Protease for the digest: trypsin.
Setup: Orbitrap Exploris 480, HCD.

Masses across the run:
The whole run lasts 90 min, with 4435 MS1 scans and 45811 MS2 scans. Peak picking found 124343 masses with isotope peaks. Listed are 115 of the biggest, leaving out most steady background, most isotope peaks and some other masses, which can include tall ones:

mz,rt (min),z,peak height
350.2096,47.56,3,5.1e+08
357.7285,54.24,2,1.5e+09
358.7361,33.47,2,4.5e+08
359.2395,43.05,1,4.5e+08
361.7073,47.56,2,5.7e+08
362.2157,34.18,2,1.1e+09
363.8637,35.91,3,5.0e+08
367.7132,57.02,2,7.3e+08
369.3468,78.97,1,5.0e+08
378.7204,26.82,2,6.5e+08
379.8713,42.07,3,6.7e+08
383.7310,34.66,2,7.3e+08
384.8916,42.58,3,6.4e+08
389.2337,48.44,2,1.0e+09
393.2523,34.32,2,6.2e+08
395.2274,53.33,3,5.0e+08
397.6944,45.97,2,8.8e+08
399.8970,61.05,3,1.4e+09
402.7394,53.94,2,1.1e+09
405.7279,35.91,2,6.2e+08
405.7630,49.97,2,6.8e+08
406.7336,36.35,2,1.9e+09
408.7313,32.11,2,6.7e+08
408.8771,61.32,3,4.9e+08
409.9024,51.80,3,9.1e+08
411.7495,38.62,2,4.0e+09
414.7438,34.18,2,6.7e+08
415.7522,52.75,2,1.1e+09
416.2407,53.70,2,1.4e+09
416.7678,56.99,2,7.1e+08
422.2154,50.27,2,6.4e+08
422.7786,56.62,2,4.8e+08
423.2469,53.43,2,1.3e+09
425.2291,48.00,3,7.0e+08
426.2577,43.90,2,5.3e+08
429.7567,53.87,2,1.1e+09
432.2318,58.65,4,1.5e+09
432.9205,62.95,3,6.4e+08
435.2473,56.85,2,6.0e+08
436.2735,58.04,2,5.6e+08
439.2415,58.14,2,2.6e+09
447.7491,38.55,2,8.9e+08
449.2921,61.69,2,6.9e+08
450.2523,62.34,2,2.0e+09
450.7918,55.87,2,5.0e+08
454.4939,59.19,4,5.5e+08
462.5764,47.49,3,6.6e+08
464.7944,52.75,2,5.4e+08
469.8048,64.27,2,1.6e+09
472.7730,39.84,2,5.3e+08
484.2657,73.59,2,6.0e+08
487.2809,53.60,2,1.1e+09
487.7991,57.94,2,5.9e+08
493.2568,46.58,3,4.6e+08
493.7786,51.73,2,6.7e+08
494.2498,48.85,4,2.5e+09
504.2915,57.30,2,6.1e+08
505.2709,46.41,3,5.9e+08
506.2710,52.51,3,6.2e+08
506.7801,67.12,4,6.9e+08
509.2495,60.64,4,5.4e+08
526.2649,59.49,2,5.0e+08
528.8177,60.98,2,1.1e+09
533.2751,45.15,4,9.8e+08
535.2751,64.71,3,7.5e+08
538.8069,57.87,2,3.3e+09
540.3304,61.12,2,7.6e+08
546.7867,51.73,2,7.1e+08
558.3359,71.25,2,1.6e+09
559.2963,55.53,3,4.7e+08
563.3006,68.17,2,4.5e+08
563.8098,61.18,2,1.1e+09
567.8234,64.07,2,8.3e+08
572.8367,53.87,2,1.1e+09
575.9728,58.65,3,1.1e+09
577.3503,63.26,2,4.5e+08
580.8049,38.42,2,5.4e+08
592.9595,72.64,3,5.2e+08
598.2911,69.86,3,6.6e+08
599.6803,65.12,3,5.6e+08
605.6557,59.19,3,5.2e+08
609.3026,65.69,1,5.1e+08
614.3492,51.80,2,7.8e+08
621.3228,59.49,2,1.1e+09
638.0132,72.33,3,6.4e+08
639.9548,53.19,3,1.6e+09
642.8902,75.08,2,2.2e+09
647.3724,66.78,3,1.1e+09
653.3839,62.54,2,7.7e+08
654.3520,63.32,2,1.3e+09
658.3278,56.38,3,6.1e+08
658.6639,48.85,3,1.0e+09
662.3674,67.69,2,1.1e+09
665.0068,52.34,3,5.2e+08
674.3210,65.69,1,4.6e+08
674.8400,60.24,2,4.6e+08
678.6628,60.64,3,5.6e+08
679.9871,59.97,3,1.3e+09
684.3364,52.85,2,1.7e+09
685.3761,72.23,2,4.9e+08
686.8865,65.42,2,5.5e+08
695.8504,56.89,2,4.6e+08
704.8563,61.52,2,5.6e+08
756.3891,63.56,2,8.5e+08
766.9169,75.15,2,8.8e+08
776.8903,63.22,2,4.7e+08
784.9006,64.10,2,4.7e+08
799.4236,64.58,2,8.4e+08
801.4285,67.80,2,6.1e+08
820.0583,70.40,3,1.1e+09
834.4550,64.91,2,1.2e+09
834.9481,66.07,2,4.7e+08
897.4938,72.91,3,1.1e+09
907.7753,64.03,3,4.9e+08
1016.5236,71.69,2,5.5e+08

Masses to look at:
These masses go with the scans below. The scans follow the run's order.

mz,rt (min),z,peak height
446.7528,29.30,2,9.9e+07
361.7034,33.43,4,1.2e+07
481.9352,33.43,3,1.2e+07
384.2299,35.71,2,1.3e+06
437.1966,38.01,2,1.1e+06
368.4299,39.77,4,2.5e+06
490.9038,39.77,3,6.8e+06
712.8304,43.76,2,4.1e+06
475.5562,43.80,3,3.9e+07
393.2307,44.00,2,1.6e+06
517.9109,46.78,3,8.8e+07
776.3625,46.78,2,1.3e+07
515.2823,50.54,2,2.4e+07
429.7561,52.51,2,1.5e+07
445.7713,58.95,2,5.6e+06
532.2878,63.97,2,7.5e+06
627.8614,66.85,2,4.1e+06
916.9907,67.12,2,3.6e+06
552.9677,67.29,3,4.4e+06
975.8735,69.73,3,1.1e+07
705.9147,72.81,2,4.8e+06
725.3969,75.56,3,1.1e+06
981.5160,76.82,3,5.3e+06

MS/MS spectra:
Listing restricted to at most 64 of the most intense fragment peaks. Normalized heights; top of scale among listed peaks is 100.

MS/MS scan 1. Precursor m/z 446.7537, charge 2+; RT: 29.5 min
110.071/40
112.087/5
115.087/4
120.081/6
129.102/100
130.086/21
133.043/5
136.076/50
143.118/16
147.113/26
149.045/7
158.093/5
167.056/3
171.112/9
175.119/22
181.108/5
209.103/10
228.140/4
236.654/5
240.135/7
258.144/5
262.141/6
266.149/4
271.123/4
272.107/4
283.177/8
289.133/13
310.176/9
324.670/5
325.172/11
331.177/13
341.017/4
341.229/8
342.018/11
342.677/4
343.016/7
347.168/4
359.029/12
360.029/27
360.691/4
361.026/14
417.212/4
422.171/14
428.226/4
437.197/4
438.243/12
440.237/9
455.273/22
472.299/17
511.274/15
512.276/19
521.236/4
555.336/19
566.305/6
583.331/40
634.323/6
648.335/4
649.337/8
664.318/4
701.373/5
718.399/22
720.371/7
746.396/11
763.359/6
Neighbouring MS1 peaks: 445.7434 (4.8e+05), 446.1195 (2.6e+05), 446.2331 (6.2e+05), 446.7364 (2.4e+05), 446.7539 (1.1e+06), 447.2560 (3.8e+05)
Best candidate: RLANQYK
Estimated probability: 0.95
Assignments:
129.102  y1-H2O
136.076  immonium Y
583.331  b5
147.113  y1
455.273  b4
718.399  a6
130.086  y1-NH3
555.336  a5
746.396  b6
310.176  y2
341.229  b3
566.305  b5-NH3
112.087  immonium R-NH3
228.140  b4²⁺

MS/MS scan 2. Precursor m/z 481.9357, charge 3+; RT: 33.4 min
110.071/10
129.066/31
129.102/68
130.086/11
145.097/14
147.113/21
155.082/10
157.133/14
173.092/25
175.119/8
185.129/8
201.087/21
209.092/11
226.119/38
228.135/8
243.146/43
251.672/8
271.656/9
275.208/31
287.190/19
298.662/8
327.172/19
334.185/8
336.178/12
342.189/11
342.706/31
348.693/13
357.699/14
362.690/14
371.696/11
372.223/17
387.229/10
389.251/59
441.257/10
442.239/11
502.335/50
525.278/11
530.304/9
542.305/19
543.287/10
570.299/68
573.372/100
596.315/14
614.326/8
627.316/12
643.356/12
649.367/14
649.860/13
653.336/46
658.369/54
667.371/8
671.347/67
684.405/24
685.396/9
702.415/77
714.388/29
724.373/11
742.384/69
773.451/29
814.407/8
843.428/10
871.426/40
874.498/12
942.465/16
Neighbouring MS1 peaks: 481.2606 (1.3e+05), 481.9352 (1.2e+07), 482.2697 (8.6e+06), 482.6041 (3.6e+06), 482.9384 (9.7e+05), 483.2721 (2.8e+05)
Best candidate: GAGRVETAEAINKK
Estimated probability: 0.99
Assignments:
573.372  y5
702.415  y6
742.384  b8
570.299  b6
129.102  y1-H2O
671.347  b7
389.251  y3
658.369  y12²⁺
502.335  y4
653.336  b7-H2O
243.146  internal NK
871.426  b9
342.706  y6-H2O²⁺
129.066  b2
275.208  y2
773.451  y7
714.388  a8
173.092  internal TA
684.405  y6-H2O
201.087  internal AE
147.113  y1
287.190  y5²⁺
542.305  a6
327.172  b7-H2O²⁺
372.223  y3-NH3
942.465  b10
649.367  y12-H2O²⁺
362.690  b8-H2O²⁺
145.097  internal TA-CO
157.133  internal AI-CO
649.860  y12-NH3²⁺
874.498  y8
643.356  a7
336.178  b7²⁺
342.189  b4
724.373  b8-H2O
442.239  internal GRVE
130.086  y1-NH3
371.696  b8²⁺
155.082  internal TA-H2O
387.229  y7²⁺
843.428  a9
441.257  b5
185.129  internal AI
251.672  y4²⁺
228.135  internal IN

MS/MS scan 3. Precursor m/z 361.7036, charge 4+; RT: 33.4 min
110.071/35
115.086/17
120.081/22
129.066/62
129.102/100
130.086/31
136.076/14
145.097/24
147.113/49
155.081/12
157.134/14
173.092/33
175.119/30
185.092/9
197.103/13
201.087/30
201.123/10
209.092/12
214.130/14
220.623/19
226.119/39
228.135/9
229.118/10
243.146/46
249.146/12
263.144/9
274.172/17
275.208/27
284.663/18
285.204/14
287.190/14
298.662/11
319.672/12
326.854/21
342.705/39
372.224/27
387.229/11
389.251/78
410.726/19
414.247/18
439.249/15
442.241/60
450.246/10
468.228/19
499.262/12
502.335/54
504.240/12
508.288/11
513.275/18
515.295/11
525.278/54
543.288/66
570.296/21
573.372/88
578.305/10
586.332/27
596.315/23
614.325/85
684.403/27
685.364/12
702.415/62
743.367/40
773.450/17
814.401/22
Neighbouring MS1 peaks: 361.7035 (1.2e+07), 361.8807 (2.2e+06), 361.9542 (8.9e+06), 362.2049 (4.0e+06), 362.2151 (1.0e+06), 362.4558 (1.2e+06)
The same neutral mass as scan 2, in a different charge state and at about the same time. Shared peaks include scan 2's y2, y3, y4, y5, y5²⁺, y6, y7 and y7²⁺.
Best candidate: GAGRVETAEAINKK
Estimated probability: 0.99
Assignments:
129.102  y1-H2O
573.372  y5
389.251  y3
702.415  y6
129.066  b2
442.241  internal GRVE
502.335  y4
147.113  y1
342.705  y6-H2O²⁺
130.086  y1-NH3
684.403  y6-H2O
275.208  y2
372.224  y3-NH3
570.296  b6
773.450  y7
439.249  y12³⁺
287.190  y5²⁺
387.229  y7²⁺

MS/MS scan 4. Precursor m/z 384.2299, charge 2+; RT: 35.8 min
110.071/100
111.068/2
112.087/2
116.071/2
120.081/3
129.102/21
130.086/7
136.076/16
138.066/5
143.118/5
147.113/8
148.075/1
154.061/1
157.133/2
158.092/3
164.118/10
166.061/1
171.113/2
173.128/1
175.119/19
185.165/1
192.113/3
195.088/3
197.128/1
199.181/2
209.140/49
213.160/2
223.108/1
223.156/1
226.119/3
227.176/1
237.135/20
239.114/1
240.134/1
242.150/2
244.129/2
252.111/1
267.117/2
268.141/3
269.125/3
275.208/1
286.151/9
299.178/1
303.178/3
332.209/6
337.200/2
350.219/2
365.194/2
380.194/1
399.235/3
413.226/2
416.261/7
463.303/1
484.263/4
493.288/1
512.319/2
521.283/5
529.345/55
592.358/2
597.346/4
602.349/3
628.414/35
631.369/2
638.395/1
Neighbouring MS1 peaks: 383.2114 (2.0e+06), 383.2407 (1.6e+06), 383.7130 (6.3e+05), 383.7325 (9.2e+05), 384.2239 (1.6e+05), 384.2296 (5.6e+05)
Best candidate: no confident match

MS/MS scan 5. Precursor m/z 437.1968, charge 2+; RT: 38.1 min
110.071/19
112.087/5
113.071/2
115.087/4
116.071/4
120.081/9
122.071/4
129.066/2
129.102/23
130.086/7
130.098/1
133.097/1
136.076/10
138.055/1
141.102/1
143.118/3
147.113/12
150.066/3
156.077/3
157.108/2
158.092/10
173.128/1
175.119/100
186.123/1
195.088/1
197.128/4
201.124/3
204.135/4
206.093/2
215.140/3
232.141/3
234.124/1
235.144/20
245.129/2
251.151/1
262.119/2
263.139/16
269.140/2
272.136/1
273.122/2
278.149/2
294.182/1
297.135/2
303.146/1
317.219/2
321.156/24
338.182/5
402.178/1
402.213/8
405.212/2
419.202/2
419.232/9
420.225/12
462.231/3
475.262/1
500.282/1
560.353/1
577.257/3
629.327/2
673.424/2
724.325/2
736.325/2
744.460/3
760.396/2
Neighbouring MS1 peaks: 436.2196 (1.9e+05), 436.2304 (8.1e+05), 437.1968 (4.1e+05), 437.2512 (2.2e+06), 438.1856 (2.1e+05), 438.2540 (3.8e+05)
Best candidate: no confident match

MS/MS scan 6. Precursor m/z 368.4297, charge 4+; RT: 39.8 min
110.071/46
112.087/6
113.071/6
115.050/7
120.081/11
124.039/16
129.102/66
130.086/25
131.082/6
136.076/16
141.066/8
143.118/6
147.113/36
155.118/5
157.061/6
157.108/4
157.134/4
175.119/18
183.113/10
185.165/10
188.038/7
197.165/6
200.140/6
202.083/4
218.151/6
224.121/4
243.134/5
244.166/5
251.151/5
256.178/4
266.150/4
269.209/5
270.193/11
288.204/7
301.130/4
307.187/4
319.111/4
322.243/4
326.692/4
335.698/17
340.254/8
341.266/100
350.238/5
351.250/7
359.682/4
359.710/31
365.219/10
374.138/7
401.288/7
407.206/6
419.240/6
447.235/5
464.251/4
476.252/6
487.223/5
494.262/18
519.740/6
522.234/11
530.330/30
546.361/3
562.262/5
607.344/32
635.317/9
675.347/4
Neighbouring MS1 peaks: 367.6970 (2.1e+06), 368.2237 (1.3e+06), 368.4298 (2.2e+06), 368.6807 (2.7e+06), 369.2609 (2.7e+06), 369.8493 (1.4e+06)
Best candidate: SNLTQDHLDYHK
Estimated probability: 0.65
Assignments:
129.102  y1-H2O
110.071  immonium H
147.113  y1
130.086  y1-NH3
136.076  immonium Y
635.317  y10²⁺
519.740  y8-NH3²⁺
447.235  y3
562.262  y4
675.347  y5
202.083  b2
224.121  y3²⁺

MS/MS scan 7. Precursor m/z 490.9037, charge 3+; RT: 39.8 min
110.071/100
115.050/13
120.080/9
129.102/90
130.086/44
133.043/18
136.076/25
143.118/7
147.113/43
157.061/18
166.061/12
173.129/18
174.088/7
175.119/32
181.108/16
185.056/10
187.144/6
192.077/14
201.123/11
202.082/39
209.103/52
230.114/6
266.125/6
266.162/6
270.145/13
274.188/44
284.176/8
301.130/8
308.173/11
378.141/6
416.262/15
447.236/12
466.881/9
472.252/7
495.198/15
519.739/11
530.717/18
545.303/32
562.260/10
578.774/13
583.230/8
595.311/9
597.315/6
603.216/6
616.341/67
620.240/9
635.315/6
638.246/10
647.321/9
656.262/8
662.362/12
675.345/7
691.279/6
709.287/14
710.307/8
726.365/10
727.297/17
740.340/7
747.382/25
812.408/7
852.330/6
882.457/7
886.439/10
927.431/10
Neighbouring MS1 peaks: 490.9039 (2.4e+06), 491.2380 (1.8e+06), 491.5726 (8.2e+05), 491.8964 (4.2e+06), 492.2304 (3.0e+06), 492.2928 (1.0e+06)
Best candidate: SNLTQDHLDYHK
Estimated probability: 0.99
Assignments:
110.071  immonium H
129.102  y1-H2O
130.086  y1-NH3
147.113  y1
202.082  b2
136.076  immonium Y
578.774  y9²⁺
447.236  y3
519.739  y8-NH3²⁺
185.056  b2-NH3
562.260  y4
927.431  y7
284.176  y2
174.088  a2
812.408  y6
675.345  y5
635.315  y10²⁺
266.162  y2-H2O

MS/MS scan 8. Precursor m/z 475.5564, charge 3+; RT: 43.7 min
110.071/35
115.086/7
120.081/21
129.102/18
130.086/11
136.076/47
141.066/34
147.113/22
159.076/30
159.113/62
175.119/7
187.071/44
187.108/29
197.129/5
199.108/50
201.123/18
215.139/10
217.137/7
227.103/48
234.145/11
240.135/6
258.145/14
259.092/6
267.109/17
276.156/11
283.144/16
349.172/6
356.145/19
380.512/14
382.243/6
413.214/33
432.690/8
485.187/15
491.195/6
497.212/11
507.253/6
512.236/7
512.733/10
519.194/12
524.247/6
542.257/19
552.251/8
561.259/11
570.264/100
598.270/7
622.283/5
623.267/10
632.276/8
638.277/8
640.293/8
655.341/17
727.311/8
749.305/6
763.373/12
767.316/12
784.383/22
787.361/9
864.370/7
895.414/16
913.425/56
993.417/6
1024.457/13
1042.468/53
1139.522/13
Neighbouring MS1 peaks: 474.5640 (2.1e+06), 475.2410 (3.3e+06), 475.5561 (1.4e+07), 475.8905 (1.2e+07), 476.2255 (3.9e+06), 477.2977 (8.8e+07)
Best candidate: ADVPEEELEHEK
Estimated probability: 0.99
Assignments:
570.264  y9²⁺
913.425  y7
1042.468  y8
199.108  internal PE-CO
227.103  internal PE
187.071  b2
110.071  immonium H
413.214  y3
159.076  a2
147.113  y1
784.383  y6
542.257  y4
356.145  internal PEE
129.102  y1-H2O
655.341  y5
267.109  internal EH
895.414  y7-H2O
485.187  internal PEEE
258.145  a3
380.512  y9³⁺
1139.522  y9
1024.457  y8-H2O
561.259  y9-H2O²⁺
276.156  y2
130.086  y1-NH3
623.267  b6-H2O
512.733  y8-H2O²⁺
727.311  internal PEEELE
512.236  b5
598.270  internal PEEEL
524.247  y4-H2O
259.092  internal EE
197.129  internal VP

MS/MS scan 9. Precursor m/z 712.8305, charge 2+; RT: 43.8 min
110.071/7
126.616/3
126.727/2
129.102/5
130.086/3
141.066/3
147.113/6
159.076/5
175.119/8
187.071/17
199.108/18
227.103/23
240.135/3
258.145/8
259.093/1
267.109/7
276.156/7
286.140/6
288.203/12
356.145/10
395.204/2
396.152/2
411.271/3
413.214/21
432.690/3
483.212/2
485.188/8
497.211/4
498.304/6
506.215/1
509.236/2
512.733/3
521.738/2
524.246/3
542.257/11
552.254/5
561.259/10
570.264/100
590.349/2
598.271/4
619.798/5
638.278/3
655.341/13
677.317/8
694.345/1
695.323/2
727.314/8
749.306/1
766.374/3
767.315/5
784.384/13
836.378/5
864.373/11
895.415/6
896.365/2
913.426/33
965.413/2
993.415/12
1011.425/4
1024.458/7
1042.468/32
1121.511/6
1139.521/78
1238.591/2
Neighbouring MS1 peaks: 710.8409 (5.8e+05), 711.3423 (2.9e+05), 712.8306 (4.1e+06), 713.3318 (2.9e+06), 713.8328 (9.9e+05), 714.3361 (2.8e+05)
Same neutral mass as scan 8, at another charge and at about the same time. Shared peaks include that scan's y3, y4, y5, y6, y7, y8, y9 and y9²⁺.
Best candidate: ADVPEEELEHEK
Estimated probability: 0.99
Assignments:
570.264  y9²⁺
1139.521  y9
913.426  y7
1042.468  y8
227.103  internal PE
413.214  y3
199.108  internal PE-CO
187.071  b2
784.384  y6
655.341  y5
542.257  y4
356.145  internal PEE
561.259  y9-H2O²⁺
727.314  internal PEEELE
677.317  y11²⁺
258.145  a3
485.188  internal PEEE
267.109  internal EH
1024.458  y8-H2O
276.156  y2
110.071  immonium H
895.415  y7-H2O
147.113  y1
1121.511  y9-H2O
286.140  b3
129.102  y1-H2O
159.076  a2
619.798  y10²⁺
598.271  internal PEEEL
524.246  y4-H2O
766.374  y6-H2O
130.086  y1-NH3
512.733  y8-H2O²⁺
509.236  internal ELEH
395.204  y3-H2O
521.738  y8²⁺
396.152  internal EHE
1238.591  y10
259.093  internal EE

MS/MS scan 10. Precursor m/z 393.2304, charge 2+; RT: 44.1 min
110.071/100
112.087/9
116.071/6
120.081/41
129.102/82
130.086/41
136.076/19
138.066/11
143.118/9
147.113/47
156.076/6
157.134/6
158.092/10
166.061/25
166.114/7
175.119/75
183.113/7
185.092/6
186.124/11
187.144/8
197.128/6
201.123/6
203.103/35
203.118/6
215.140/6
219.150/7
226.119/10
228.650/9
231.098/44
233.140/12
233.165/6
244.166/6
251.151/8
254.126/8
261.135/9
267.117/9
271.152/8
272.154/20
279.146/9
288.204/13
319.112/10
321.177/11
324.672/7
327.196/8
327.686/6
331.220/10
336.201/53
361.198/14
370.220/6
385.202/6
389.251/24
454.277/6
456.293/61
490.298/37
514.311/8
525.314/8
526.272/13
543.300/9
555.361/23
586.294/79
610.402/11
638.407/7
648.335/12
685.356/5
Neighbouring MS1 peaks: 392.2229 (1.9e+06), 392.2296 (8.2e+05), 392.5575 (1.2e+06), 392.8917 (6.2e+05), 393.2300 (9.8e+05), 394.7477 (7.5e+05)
Best candidate: TEVPLAR
Estimated probability: 0.85
Assignments:
175.119  y1
456.293  y4
231.098  b2
203.103  a2
555.361  y5
158.092  y1-NH3
112.087  immonium R-NH3
228.650  y4²⁺

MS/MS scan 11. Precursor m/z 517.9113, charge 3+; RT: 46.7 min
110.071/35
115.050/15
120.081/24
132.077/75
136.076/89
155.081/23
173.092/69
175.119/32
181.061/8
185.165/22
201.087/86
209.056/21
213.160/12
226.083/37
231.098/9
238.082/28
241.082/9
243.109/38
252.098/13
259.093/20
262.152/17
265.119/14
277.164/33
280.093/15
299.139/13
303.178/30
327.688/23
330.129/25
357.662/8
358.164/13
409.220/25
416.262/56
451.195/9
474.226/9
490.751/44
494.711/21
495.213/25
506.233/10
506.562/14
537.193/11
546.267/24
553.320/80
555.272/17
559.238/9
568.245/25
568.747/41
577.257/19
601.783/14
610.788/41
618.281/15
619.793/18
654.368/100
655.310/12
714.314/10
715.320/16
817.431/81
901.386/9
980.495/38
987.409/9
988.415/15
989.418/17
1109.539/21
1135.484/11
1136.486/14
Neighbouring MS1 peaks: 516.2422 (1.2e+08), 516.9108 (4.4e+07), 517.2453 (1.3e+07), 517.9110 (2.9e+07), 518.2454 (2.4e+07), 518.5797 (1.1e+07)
Best candidate: NQAEEYYTHLQR
Estimated probability: 0.99
Assignments:
654.368  y5
136.076  immonium Y
201.087  internal AE
817.431  y6
553.320  y4
173.092  internal AE-CO
416.262  y3
490.751  y7²⁺
610.788  y9-H2O²⁺
980.495  y7
243.109  b2
226.083  b2-NH3
110.071  immonium H
277.164  y4²⁺
175.119  y1
303.178  y2
330.129  internal AEE
409.220  y6²⁺
546.267  y8-H2O²⁺
327.688  y5²⁺
1109.539  y8
259.093  internal EE
619.793  y9²⁺
555.272  y8²⁺
265.119  internal YT
655.310  y10²⁺
231.098  internal EE-CO
241.082  internal EE-H2O

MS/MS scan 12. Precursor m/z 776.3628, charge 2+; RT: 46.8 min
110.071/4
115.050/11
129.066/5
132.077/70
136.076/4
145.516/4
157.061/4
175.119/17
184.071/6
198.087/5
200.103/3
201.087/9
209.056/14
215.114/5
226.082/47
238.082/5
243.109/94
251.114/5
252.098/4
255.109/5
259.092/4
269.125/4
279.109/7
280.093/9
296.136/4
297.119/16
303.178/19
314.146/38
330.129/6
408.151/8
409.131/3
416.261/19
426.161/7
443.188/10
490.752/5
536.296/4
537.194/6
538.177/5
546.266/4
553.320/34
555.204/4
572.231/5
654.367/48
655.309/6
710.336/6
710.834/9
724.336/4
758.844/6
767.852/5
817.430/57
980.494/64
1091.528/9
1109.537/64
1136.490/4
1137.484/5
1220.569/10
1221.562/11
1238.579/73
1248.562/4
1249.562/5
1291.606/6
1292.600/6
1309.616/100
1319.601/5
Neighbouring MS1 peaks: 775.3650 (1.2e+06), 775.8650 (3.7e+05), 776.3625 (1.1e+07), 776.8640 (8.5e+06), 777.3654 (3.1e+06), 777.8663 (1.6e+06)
Same neutral mass as scan 11, at another charge and at about the same time. The peaks in common include scan 11's y3, y4, y5, y6, y7, y7²⁺, y8 and y10²⁺.
Best candidate: NQAEEYYTHLQR
Estimated probability: 0.99
Assignments:
1309.616  y10
243.109  b2
1238.579  y9
1109.537  y8
980.494  y7
817.430  y6
654.367  y5
226.082  b2-NH3
314.146  b3
553.320  y4
416.261  y3
303.178  y2
175.119  y1
297.119  b3-NH3
1221.562  y9-NH3
1220.569  y9-H2O
443.188  b4
201.087  internal AE
1091.528  y8-H2O
710.834  y11-NH3²⁺
426.161  b4-NH3
1292.600  y10-NH3
655.309  y10²⁺
710.336  y11-H2O²⁺
330.129  internal AEE
1291.606  y10-H2O
572.231  b5
215.114  a2
767.852  p-NH3²⁺
490.752  y7²⁺
259.092  internal EE
136.076  immonium Y
555.204  b5-NH3
110.071  immonium H
546.266  y8-H2O²⁺
536.296  y4-NH3
296.136  b3-H2O
200.103  internal QA

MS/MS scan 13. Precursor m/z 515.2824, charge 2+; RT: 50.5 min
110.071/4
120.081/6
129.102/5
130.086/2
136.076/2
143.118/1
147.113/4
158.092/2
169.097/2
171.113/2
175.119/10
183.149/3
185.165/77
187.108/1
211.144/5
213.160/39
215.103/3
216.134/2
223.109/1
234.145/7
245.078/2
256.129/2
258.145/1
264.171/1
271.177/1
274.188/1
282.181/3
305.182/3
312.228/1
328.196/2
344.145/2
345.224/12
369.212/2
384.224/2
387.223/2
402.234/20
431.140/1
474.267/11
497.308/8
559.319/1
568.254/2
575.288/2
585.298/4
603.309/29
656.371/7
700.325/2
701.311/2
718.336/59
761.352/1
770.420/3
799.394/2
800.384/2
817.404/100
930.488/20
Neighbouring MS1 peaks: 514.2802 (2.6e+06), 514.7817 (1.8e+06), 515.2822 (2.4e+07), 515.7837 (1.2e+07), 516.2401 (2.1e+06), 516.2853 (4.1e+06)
Best candidate: VLVDEEGLR
Estimated probability: 0.99
Assignments:
817.404  y7
185.165  a2
718.336  y6
213.160  b2
603.309  y5
930.488  y8
345.224  y3
474.267  y4
175.119  y1
585.298  y5-H2O
215.103  internal VD
701.311  y6-NH3
245.078  internal DE
158.092  y1-NH3
800.384  y7-NH3
799.394  y7-H2O
171.113  internal GL
700.325  y6-H2O
328.196  y3-NH3
344.145  internal VDE
187.108  internal VD-CO
143.118  internal GL-CO
431.140  internal DEEG
271.177  y2-NH3
312.228  b3

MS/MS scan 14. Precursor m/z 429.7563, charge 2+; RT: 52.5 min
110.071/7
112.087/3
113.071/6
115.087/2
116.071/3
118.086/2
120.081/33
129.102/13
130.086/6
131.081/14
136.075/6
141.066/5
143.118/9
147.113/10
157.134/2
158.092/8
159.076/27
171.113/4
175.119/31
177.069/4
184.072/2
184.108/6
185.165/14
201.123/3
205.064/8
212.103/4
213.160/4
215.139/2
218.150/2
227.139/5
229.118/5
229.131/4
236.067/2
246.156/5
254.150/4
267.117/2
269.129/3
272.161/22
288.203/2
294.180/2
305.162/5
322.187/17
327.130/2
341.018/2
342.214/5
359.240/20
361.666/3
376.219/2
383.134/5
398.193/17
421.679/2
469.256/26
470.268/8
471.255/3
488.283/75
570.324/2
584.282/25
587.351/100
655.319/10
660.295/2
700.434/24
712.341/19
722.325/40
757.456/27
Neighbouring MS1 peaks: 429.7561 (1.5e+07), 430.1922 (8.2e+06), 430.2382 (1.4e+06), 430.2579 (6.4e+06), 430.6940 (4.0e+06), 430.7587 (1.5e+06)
Best candidate: TGLVELAR
Estimated probability: 0.99
Assignments:
587.351  y5
488.283  y4
175.119  y1
757.456  y7
159.076  b2
700.434  y6
272.161  b3
359.240  y3
131.081  a2
185.165  internal LV-CO
143.118  internal GL-CO
158.092  y1-NH3
470.268  y4-H2O
246.156  y2
229.118  internal VE
342.214  y3-NH3
141.066  b2-H2O
213.160  internal LV
229.131  y2-NH3
254.150  b3-H2O
171.113  internal GL
201.123  internal VE-CO
471.255  y4-NH3
112.087  immonium R-NH3
570.324  y5-NH3
294.180  y5²⁺
Likely interfering peptide: M[Oxidation]GADFFR (2+, m/z 430.19): b2 205.064, y2 322.187, y3 469.256, y4 584.282, y5 655.319, y6 712.341

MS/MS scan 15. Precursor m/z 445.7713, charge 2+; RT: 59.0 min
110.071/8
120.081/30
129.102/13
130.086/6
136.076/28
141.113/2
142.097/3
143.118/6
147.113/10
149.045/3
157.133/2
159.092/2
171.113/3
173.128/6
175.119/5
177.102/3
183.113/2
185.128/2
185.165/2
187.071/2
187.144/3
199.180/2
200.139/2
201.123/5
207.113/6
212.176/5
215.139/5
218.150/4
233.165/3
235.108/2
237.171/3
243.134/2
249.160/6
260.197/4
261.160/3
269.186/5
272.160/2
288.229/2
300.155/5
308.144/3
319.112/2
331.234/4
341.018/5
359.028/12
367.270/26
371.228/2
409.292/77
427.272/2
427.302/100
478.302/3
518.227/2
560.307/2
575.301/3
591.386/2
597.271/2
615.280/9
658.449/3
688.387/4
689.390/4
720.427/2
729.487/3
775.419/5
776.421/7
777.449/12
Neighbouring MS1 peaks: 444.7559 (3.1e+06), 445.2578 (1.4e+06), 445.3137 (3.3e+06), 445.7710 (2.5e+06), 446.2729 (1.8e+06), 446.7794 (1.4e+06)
Best candidate: IGEIFLAK
Estimated probability: 0.99
Assignments:
120.081  immonium F
129.102  y1-H2O
777.449  y7
147.113  y1
143.118  a2
130.086  y1-NH3
300.155  b3
201.123  y2-NH3
331.234  y3
218.150  y2
171.113  b2
478.302  y4
272.160  a3
200.139  y2-H2O
720.427  y6
591.386  y5
560.307  b5

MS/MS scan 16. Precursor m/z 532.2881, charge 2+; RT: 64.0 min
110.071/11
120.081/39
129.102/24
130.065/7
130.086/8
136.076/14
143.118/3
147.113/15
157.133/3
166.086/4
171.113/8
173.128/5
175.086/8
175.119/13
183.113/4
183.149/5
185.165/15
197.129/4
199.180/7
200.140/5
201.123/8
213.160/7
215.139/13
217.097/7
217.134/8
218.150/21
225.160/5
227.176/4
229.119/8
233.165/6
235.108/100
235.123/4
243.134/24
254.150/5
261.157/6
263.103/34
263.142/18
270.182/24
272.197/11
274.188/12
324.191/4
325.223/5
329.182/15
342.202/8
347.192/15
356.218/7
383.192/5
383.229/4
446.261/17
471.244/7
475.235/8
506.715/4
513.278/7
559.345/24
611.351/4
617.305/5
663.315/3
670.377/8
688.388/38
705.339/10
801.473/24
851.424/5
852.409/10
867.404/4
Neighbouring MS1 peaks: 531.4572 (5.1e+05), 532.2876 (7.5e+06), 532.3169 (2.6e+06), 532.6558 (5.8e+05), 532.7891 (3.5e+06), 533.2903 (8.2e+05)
Best candidate: DFIEIVEAK
Estimated probability: 0.99
Assignments:
235.108  a2
120.081  immonium F
688.388  y6
263.103  b2
129.102  y1-H2O
243.134  internal IE
559.345  y5
801.473  y7
218.150  y2
446.261  y4
329.182  y3-H2O
147.113  y1
347.192  y3
185.165  internal IV-CO
215.139  internal IE-CO
229.119  internal VE
130.086  y1-NH3
670.377  y6-H2O
201.123  y2-NH3
342.202  internal EIV
213.160  internal IV
356.218  internal IEI
471.244  internal EIVE
200.140  y2-H2O
324.191  internal EIV-H2O

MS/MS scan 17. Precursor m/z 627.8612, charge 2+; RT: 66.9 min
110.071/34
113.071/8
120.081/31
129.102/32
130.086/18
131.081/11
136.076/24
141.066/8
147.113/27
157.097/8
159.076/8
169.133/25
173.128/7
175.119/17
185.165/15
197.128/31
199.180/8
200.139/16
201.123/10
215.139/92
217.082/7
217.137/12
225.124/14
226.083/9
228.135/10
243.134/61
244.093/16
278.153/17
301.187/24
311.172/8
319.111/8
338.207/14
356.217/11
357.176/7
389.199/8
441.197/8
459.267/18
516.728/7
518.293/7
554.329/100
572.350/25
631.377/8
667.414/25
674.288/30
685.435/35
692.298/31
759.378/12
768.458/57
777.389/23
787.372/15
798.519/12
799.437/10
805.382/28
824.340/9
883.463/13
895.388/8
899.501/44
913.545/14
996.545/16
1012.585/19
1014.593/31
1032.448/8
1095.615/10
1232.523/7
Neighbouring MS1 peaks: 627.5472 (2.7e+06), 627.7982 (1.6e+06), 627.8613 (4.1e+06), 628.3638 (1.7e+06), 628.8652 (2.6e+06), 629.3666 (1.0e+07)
Best candidate: ELLMTLPGVGPK
Estimated probability: 0.99
Assignments:
554.329  y6
215.139  a2
243.134  b2
768.458  y8
899.501  y9
129.102  y1-H2O
147.113  y1
667.414  y7
301.187  y3
1012.585  y10
130.086  y1-NH3
225.124  b2-H2O
338.207  b3-H2O
356.217  b3
311.172  internal PGVG
Likely interfering peptide: EYRENLLENIAEHDEELMMK (4+, m/z 627.30): y2 278.153, b5 692.298, b6 805.382, y7 895.388, y8 1032.448, y10 1232.523

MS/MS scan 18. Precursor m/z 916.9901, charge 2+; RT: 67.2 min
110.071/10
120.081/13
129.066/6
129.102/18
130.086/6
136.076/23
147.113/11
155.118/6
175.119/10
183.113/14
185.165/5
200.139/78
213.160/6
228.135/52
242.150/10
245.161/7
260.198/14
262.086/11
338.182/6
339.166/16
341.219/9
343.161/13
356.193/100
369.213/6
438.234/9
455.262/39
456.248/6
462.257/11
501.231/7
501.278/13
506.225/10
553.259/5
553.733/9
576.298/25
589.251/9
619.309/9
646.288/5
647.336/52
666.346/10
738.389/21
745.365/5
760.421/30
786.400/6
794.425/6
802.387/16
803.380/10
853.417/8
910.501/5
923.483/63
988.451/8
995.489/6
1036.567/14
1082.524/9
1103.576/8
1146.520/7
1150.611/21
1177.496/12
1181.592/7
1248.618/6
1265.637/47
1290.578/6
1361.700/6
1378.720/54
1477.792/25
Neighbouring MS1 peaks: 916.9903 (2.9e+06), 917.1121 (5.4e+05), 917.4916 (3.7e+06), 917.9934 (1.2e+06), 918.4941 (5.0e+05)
Best candidate: NLQVIDNIYIANSDLK
Estimated probability: 0.99
Assignments:
356.193  b3
200.139  a2
923.483  y8
1378.720  y12
228.135  b2
647.336  y6
1265.637  y11
455.262  b4
760.421  y7
1477.792  y13
576.298  y5
136.076  immonium Y
1150.611  y10
129.102  y1-H2O
339.166  b3-NH3
260.198  y2
1036.567  y9
343.161  internal IDN
147.113  y1
462.257  y4
242.150  internal LQ
666.346  b6-NH3
506.225  internal DNIY
438.234  b4-NH3
341.219  internal LQV
1248.618  y11-NH3
794.425  y14-H2O²⁺
213.160  internal VI
338.182  b3-H2O
130.086  y1-NH3
456.248  internal QVID
1361.700  y12-NH3
910.501  b8
185.165  internal VI-CO

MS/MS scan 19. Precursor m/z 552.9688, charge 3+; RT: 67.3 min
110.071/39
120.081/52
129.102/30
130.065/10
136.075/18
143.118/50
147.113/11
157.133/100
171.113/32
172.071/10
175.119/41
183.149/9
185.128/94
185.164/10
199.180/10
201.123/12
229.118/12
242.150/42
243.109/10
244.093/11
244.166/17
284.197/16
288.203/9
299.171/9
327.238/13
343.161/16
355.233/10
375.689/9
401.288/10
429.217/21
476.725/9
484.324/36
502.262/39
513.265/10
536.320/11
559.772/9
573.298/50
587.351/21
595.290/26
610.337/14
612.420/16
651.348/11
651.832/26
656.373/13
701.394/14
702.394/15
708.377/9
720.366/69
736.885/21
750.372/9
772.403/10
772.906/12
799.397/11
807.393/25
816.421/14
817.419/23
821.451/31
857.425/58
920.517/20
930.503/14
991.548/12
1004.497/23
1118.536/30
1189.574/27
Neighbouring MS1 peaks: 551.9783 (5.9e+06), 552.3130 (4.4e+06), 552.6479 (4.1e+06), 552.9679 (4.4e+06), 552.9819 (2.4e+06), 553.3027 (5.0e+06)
Best candidate: LAGLLANFHFAPTER
Estimated probability: 0.99
Assignments:
157.133  a2
185.128  b2
720.366  y6
857.425  y7
120.081  immonium F
573.298  y5
242.150  b3
175.119  y1
502.262  y4
110.071  immonium H
1118.536  y9
1189.574  y10
595.290  y10²⁺
651.832  y11²⁺
1004.497  y8
736.885  y13²⁺
429.217  y7²⁺
284.197  internal GLL
327.238  a4
772.906  y14²⁺ M+1
772.403  y14²⁺
355.233  b4
299.171  internal LAN
559.772  y9²⁺
708.377  y12²⁺
Likely interfering peptide: AVVQDIVLDNGELLR (3+, m/z 551.98): b2 171.113, y2 288.203, y3 401.288, b5 513.265, y5 587.351, y6 701.394, y7 816.421

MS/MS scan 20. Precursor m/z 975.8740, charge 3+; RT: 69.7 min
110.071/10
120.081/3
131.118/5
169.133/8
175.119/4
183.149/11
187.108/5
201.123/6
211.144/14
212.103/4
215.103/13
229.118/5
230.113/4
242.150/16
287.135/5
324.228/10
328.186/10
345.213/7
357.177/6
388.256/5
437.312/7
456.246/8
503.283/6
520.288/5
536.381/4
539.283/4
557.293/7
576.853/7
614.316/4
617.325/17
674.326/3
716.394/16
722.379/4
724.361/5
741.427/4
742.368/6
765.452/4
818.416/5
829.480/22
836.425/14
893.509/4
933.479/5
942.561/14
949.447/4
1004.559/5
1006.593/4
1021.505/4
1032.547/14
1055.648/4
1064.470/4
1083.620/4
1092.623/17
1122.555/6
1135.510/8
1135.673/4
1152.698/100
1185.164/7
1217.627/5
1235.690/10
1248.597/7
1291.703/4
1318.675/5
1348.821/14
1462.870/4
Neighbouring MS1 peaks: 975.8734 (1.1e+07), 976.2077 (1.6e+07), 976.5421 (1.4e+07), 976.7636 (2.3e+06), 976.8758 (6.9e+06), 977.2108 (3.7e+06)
Best candidate: VDLQTGQPLTAHTTNPVPLILVNDQLK
Estimated probability: 0.99
Assignments:
1152.698  y10
829.480  y7
1092.623  y20²⁺
617.325  y5
242.150  internal LQ
716.394  y6
942.561  y8
211.144  internal PL
1348.821  y12
215.103  b2
183.149  internal PL-CO
328.186  b3
110.071  immonium H
324.228  internal PLI
1235.690  y23²⁺
456.246  b4
437.312  internal PLIL
576.853  y10²⁺
1185.164  y22²⁺
557.293  b5
503.283  y4
357.177  internal DLQ
742.368  b7
201.123  internal DL-CO
287.135  internal QTG
724.361  b7-H2O
187.108  a2
229.118  internal DL
520.288  internal PLTAH
388.256  y3
539.283  b5-H2O
1055.648  y9
212.103  internal NP
1135.673  y10-NH3
536.381  internal PLILV
1083.620  y20-H2O²⁺
230.113  internal QT
1462.870  y13
614.316  b6
Likely interfering peptide: STEEAM[Oxidation]MADEQAQQIIADFQNEQQR (3+, m/z 976.43): y1 175.119, y5 674.326, y7 949.447, y8 1064.470, y9 1135.510, y10 1248.597

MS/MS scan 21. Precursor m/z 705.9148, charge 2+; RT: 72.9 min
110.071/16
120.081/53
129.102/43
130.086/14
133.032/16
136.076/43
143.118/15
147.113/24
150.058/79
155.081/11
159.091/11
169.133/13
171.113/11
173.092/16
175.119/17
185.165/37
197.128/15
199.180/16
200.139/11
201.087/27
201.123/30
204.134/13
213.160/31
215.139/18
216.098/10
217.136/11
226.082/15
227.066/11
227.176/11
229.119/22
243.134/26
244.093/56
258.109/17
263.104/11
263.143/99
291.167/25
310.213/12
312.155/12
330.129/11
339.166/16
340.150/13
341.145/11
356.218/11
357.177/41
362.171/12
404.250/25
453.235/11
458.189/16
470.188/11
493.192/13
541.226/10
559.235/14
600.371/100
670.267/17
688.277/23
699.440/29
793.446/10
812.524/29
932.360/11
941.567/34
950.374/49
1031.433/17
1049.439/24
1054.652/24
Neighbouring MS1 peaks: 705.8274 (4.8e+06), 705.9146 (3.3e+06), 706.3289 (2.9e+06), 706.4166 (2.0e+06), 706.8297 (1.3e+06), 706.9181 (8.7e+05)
Best candidate: QDILEIVPVLSGK
Estimated probability: 0.99
Assignments:
600.371  y6
244.093  b2
129.102  y1-H2O
357.177  b3
941.567  y9
699.440  y7
812.524  y8
404.250  y4
291.167  y3
147.113  y1
1054.652  y10
339.166  b3-H2O
226.082  b2-H2O
130.086  y1-NH3
204.134  y2
340.150  b3-NH3
310.213  internal IVP
227.066  b2-NH3
453.235  b4-NH3
356.218  internal ILE
216.098  a2
793.446  b7-H2O

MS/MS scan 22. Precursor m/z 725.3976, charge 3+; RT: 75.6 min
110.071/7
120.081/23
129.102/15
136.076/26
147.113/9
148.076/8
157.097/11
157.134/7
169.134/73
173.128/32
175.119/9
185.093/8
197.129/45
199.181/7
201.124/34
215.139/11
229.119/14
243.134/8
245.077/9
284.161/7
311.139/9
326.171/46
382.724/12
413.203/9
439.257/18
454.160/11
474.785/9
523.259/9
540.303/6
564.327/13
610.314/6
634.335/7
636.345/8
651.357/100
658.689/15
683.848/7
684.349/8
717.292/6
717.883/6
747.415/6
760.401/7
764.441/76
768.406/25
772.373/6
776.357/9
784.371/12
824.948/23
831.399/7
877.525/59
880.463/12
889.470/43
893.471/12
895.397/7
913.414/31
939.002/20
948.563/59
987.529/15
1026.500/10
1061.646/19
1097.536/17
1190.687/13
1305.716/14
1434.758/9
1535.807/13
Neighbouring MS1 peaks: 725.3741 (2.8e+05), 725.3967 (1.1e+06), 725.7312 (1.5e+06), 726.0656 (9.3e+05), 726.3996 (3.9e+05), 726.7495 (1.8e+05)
Best candidate: ISPVELTEDELALISNFRK
Estimated probability: 0.99
Assignments:
651.357  y5
764.441  y6
169.134  internal PV-CO
877.525  y7
948.563  y8
326.171  internal PVE
197.129  internal PV
889.470  y15²⁺
201.124  b2
173.128  a2
768.406  y13²⁺
120.081  immonium F
824.948  y14²⁺
939.002  y16²⁺
1061.646  y9
439.257  internal PVEL
129.102  y1-H2O
987.529  y17²⁺
658.689  y17³⁺
1305.716  y11
229.119  internal VE
1535.807  y13
564.327  y4
1190.687  y10
880.463  y15-H2O²⁺
382.724  y6²⁺
215.139  internal LT
157.097  internal SP-CO
147.113  y1
245.077  internal ED
1434.758  y12
413.203  internal SPVE
474.785  y8²⁺
185.093  internal SP
243.134  internal EL
634.335  y5-NH3
284.161  internal SPV
717.883  y12²⁺
540.303  internal PVELT
747.415  y6-NH3

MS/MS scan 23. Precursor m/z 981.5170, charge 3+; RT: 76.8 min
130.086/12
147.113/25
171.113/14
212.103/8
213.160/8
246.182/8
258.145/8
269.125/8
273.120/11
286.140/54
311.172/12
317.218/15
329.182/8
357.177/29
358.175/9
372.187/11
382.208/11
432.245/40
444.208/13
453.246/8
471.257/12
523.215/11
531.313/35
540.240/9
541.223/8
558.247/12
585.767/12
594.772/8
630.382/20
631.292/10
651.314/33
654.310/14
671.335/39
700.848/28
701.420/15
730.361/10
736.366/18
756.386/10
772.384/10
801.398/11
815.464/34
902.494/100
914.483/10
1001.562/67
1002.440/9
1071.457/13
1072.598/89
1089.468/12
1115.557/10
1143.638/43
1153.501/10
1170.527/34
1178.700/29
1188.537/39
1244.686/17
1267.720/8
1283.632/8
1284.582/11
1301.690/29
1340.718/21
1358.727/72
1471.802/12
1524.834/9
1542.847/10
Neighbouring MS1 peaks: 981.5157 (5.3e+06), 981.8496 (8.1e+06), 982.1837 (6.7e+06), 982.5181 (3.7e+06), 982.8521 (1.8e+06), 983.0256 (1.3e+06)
Best candidate: ADVASNLTDDSVIVALGGTAAVSNAVVDAVK
Estimated probability: 0.99
Assignments:
902.494  y9
1072.598  y11
1358.727  y15
1001.562  y10
286.140  b3
1143.638  y12
432.245  y4
671.335  b7
1188.537  b12
531.313  y5
1170.527  b12-H2O
815.464  y8
357.177  b4
147.113  y1
1340.718  y15-H2O
630.382  y6
1244.686  y13
701.420  y7
317.218  y3
171.113  internal VA
654.310  b7-NH3
1071.457  b11-H2O
444.208  b5
1089.468  b11
1471.802  y16
130.086  y1-NH3
558.247  b6
372.187  internal VASN
273.120  internal ASN
772.384  b8
1542.847  y17
1002.440  b10
540.240  b6-H2O
1524.834  y17-H2O
246.182  y2
258.145  a3
541.223  b6-NH3
213.160  internal VI
329.182  a4

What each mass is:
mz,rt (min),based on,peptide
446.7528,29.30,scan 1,RLANQYK
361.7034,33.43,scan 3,GAGRVETAEAINKK
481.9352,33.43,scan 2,GAGRVETAEAINKK
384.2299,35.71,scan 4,unlabelled
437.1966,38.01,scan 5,unlabelled
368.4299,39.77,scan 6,SNLTQDHLDYHK (uncertain)
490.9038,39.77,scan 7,SNLTQDHLDYHK
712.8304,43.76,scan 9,ADVPEEELEHEK
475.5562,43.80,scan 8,ADVPEEELEHEK
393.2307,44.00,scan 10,TEVPLAR
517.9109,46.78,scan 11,NQAEEYYTHLQR
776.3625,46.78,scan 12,NQAEEYYTHLQR
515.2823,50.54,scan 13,VLVDEEGLR
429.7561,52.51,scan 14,TGLVELAR
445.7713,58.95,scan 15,IGEIFLAK
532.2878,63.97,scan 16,DFIEIVEAK
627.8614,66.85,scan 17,ELLMTLPGVGPK
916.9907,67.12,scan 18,NLQVIDNIYIANSDLK
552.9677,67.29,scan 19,LAGLLANFHFAPTER
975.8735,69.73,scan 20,VDLQTGQPLTAHTTNPVPLILVNDQLK
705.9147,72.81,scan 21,QDILEIVPVLSGK
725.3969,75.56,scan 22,ISPVELTEDELALISNFRK
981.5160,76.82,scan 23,ADVASNLTDDSVIVALGGTAAVSNAVVDAVK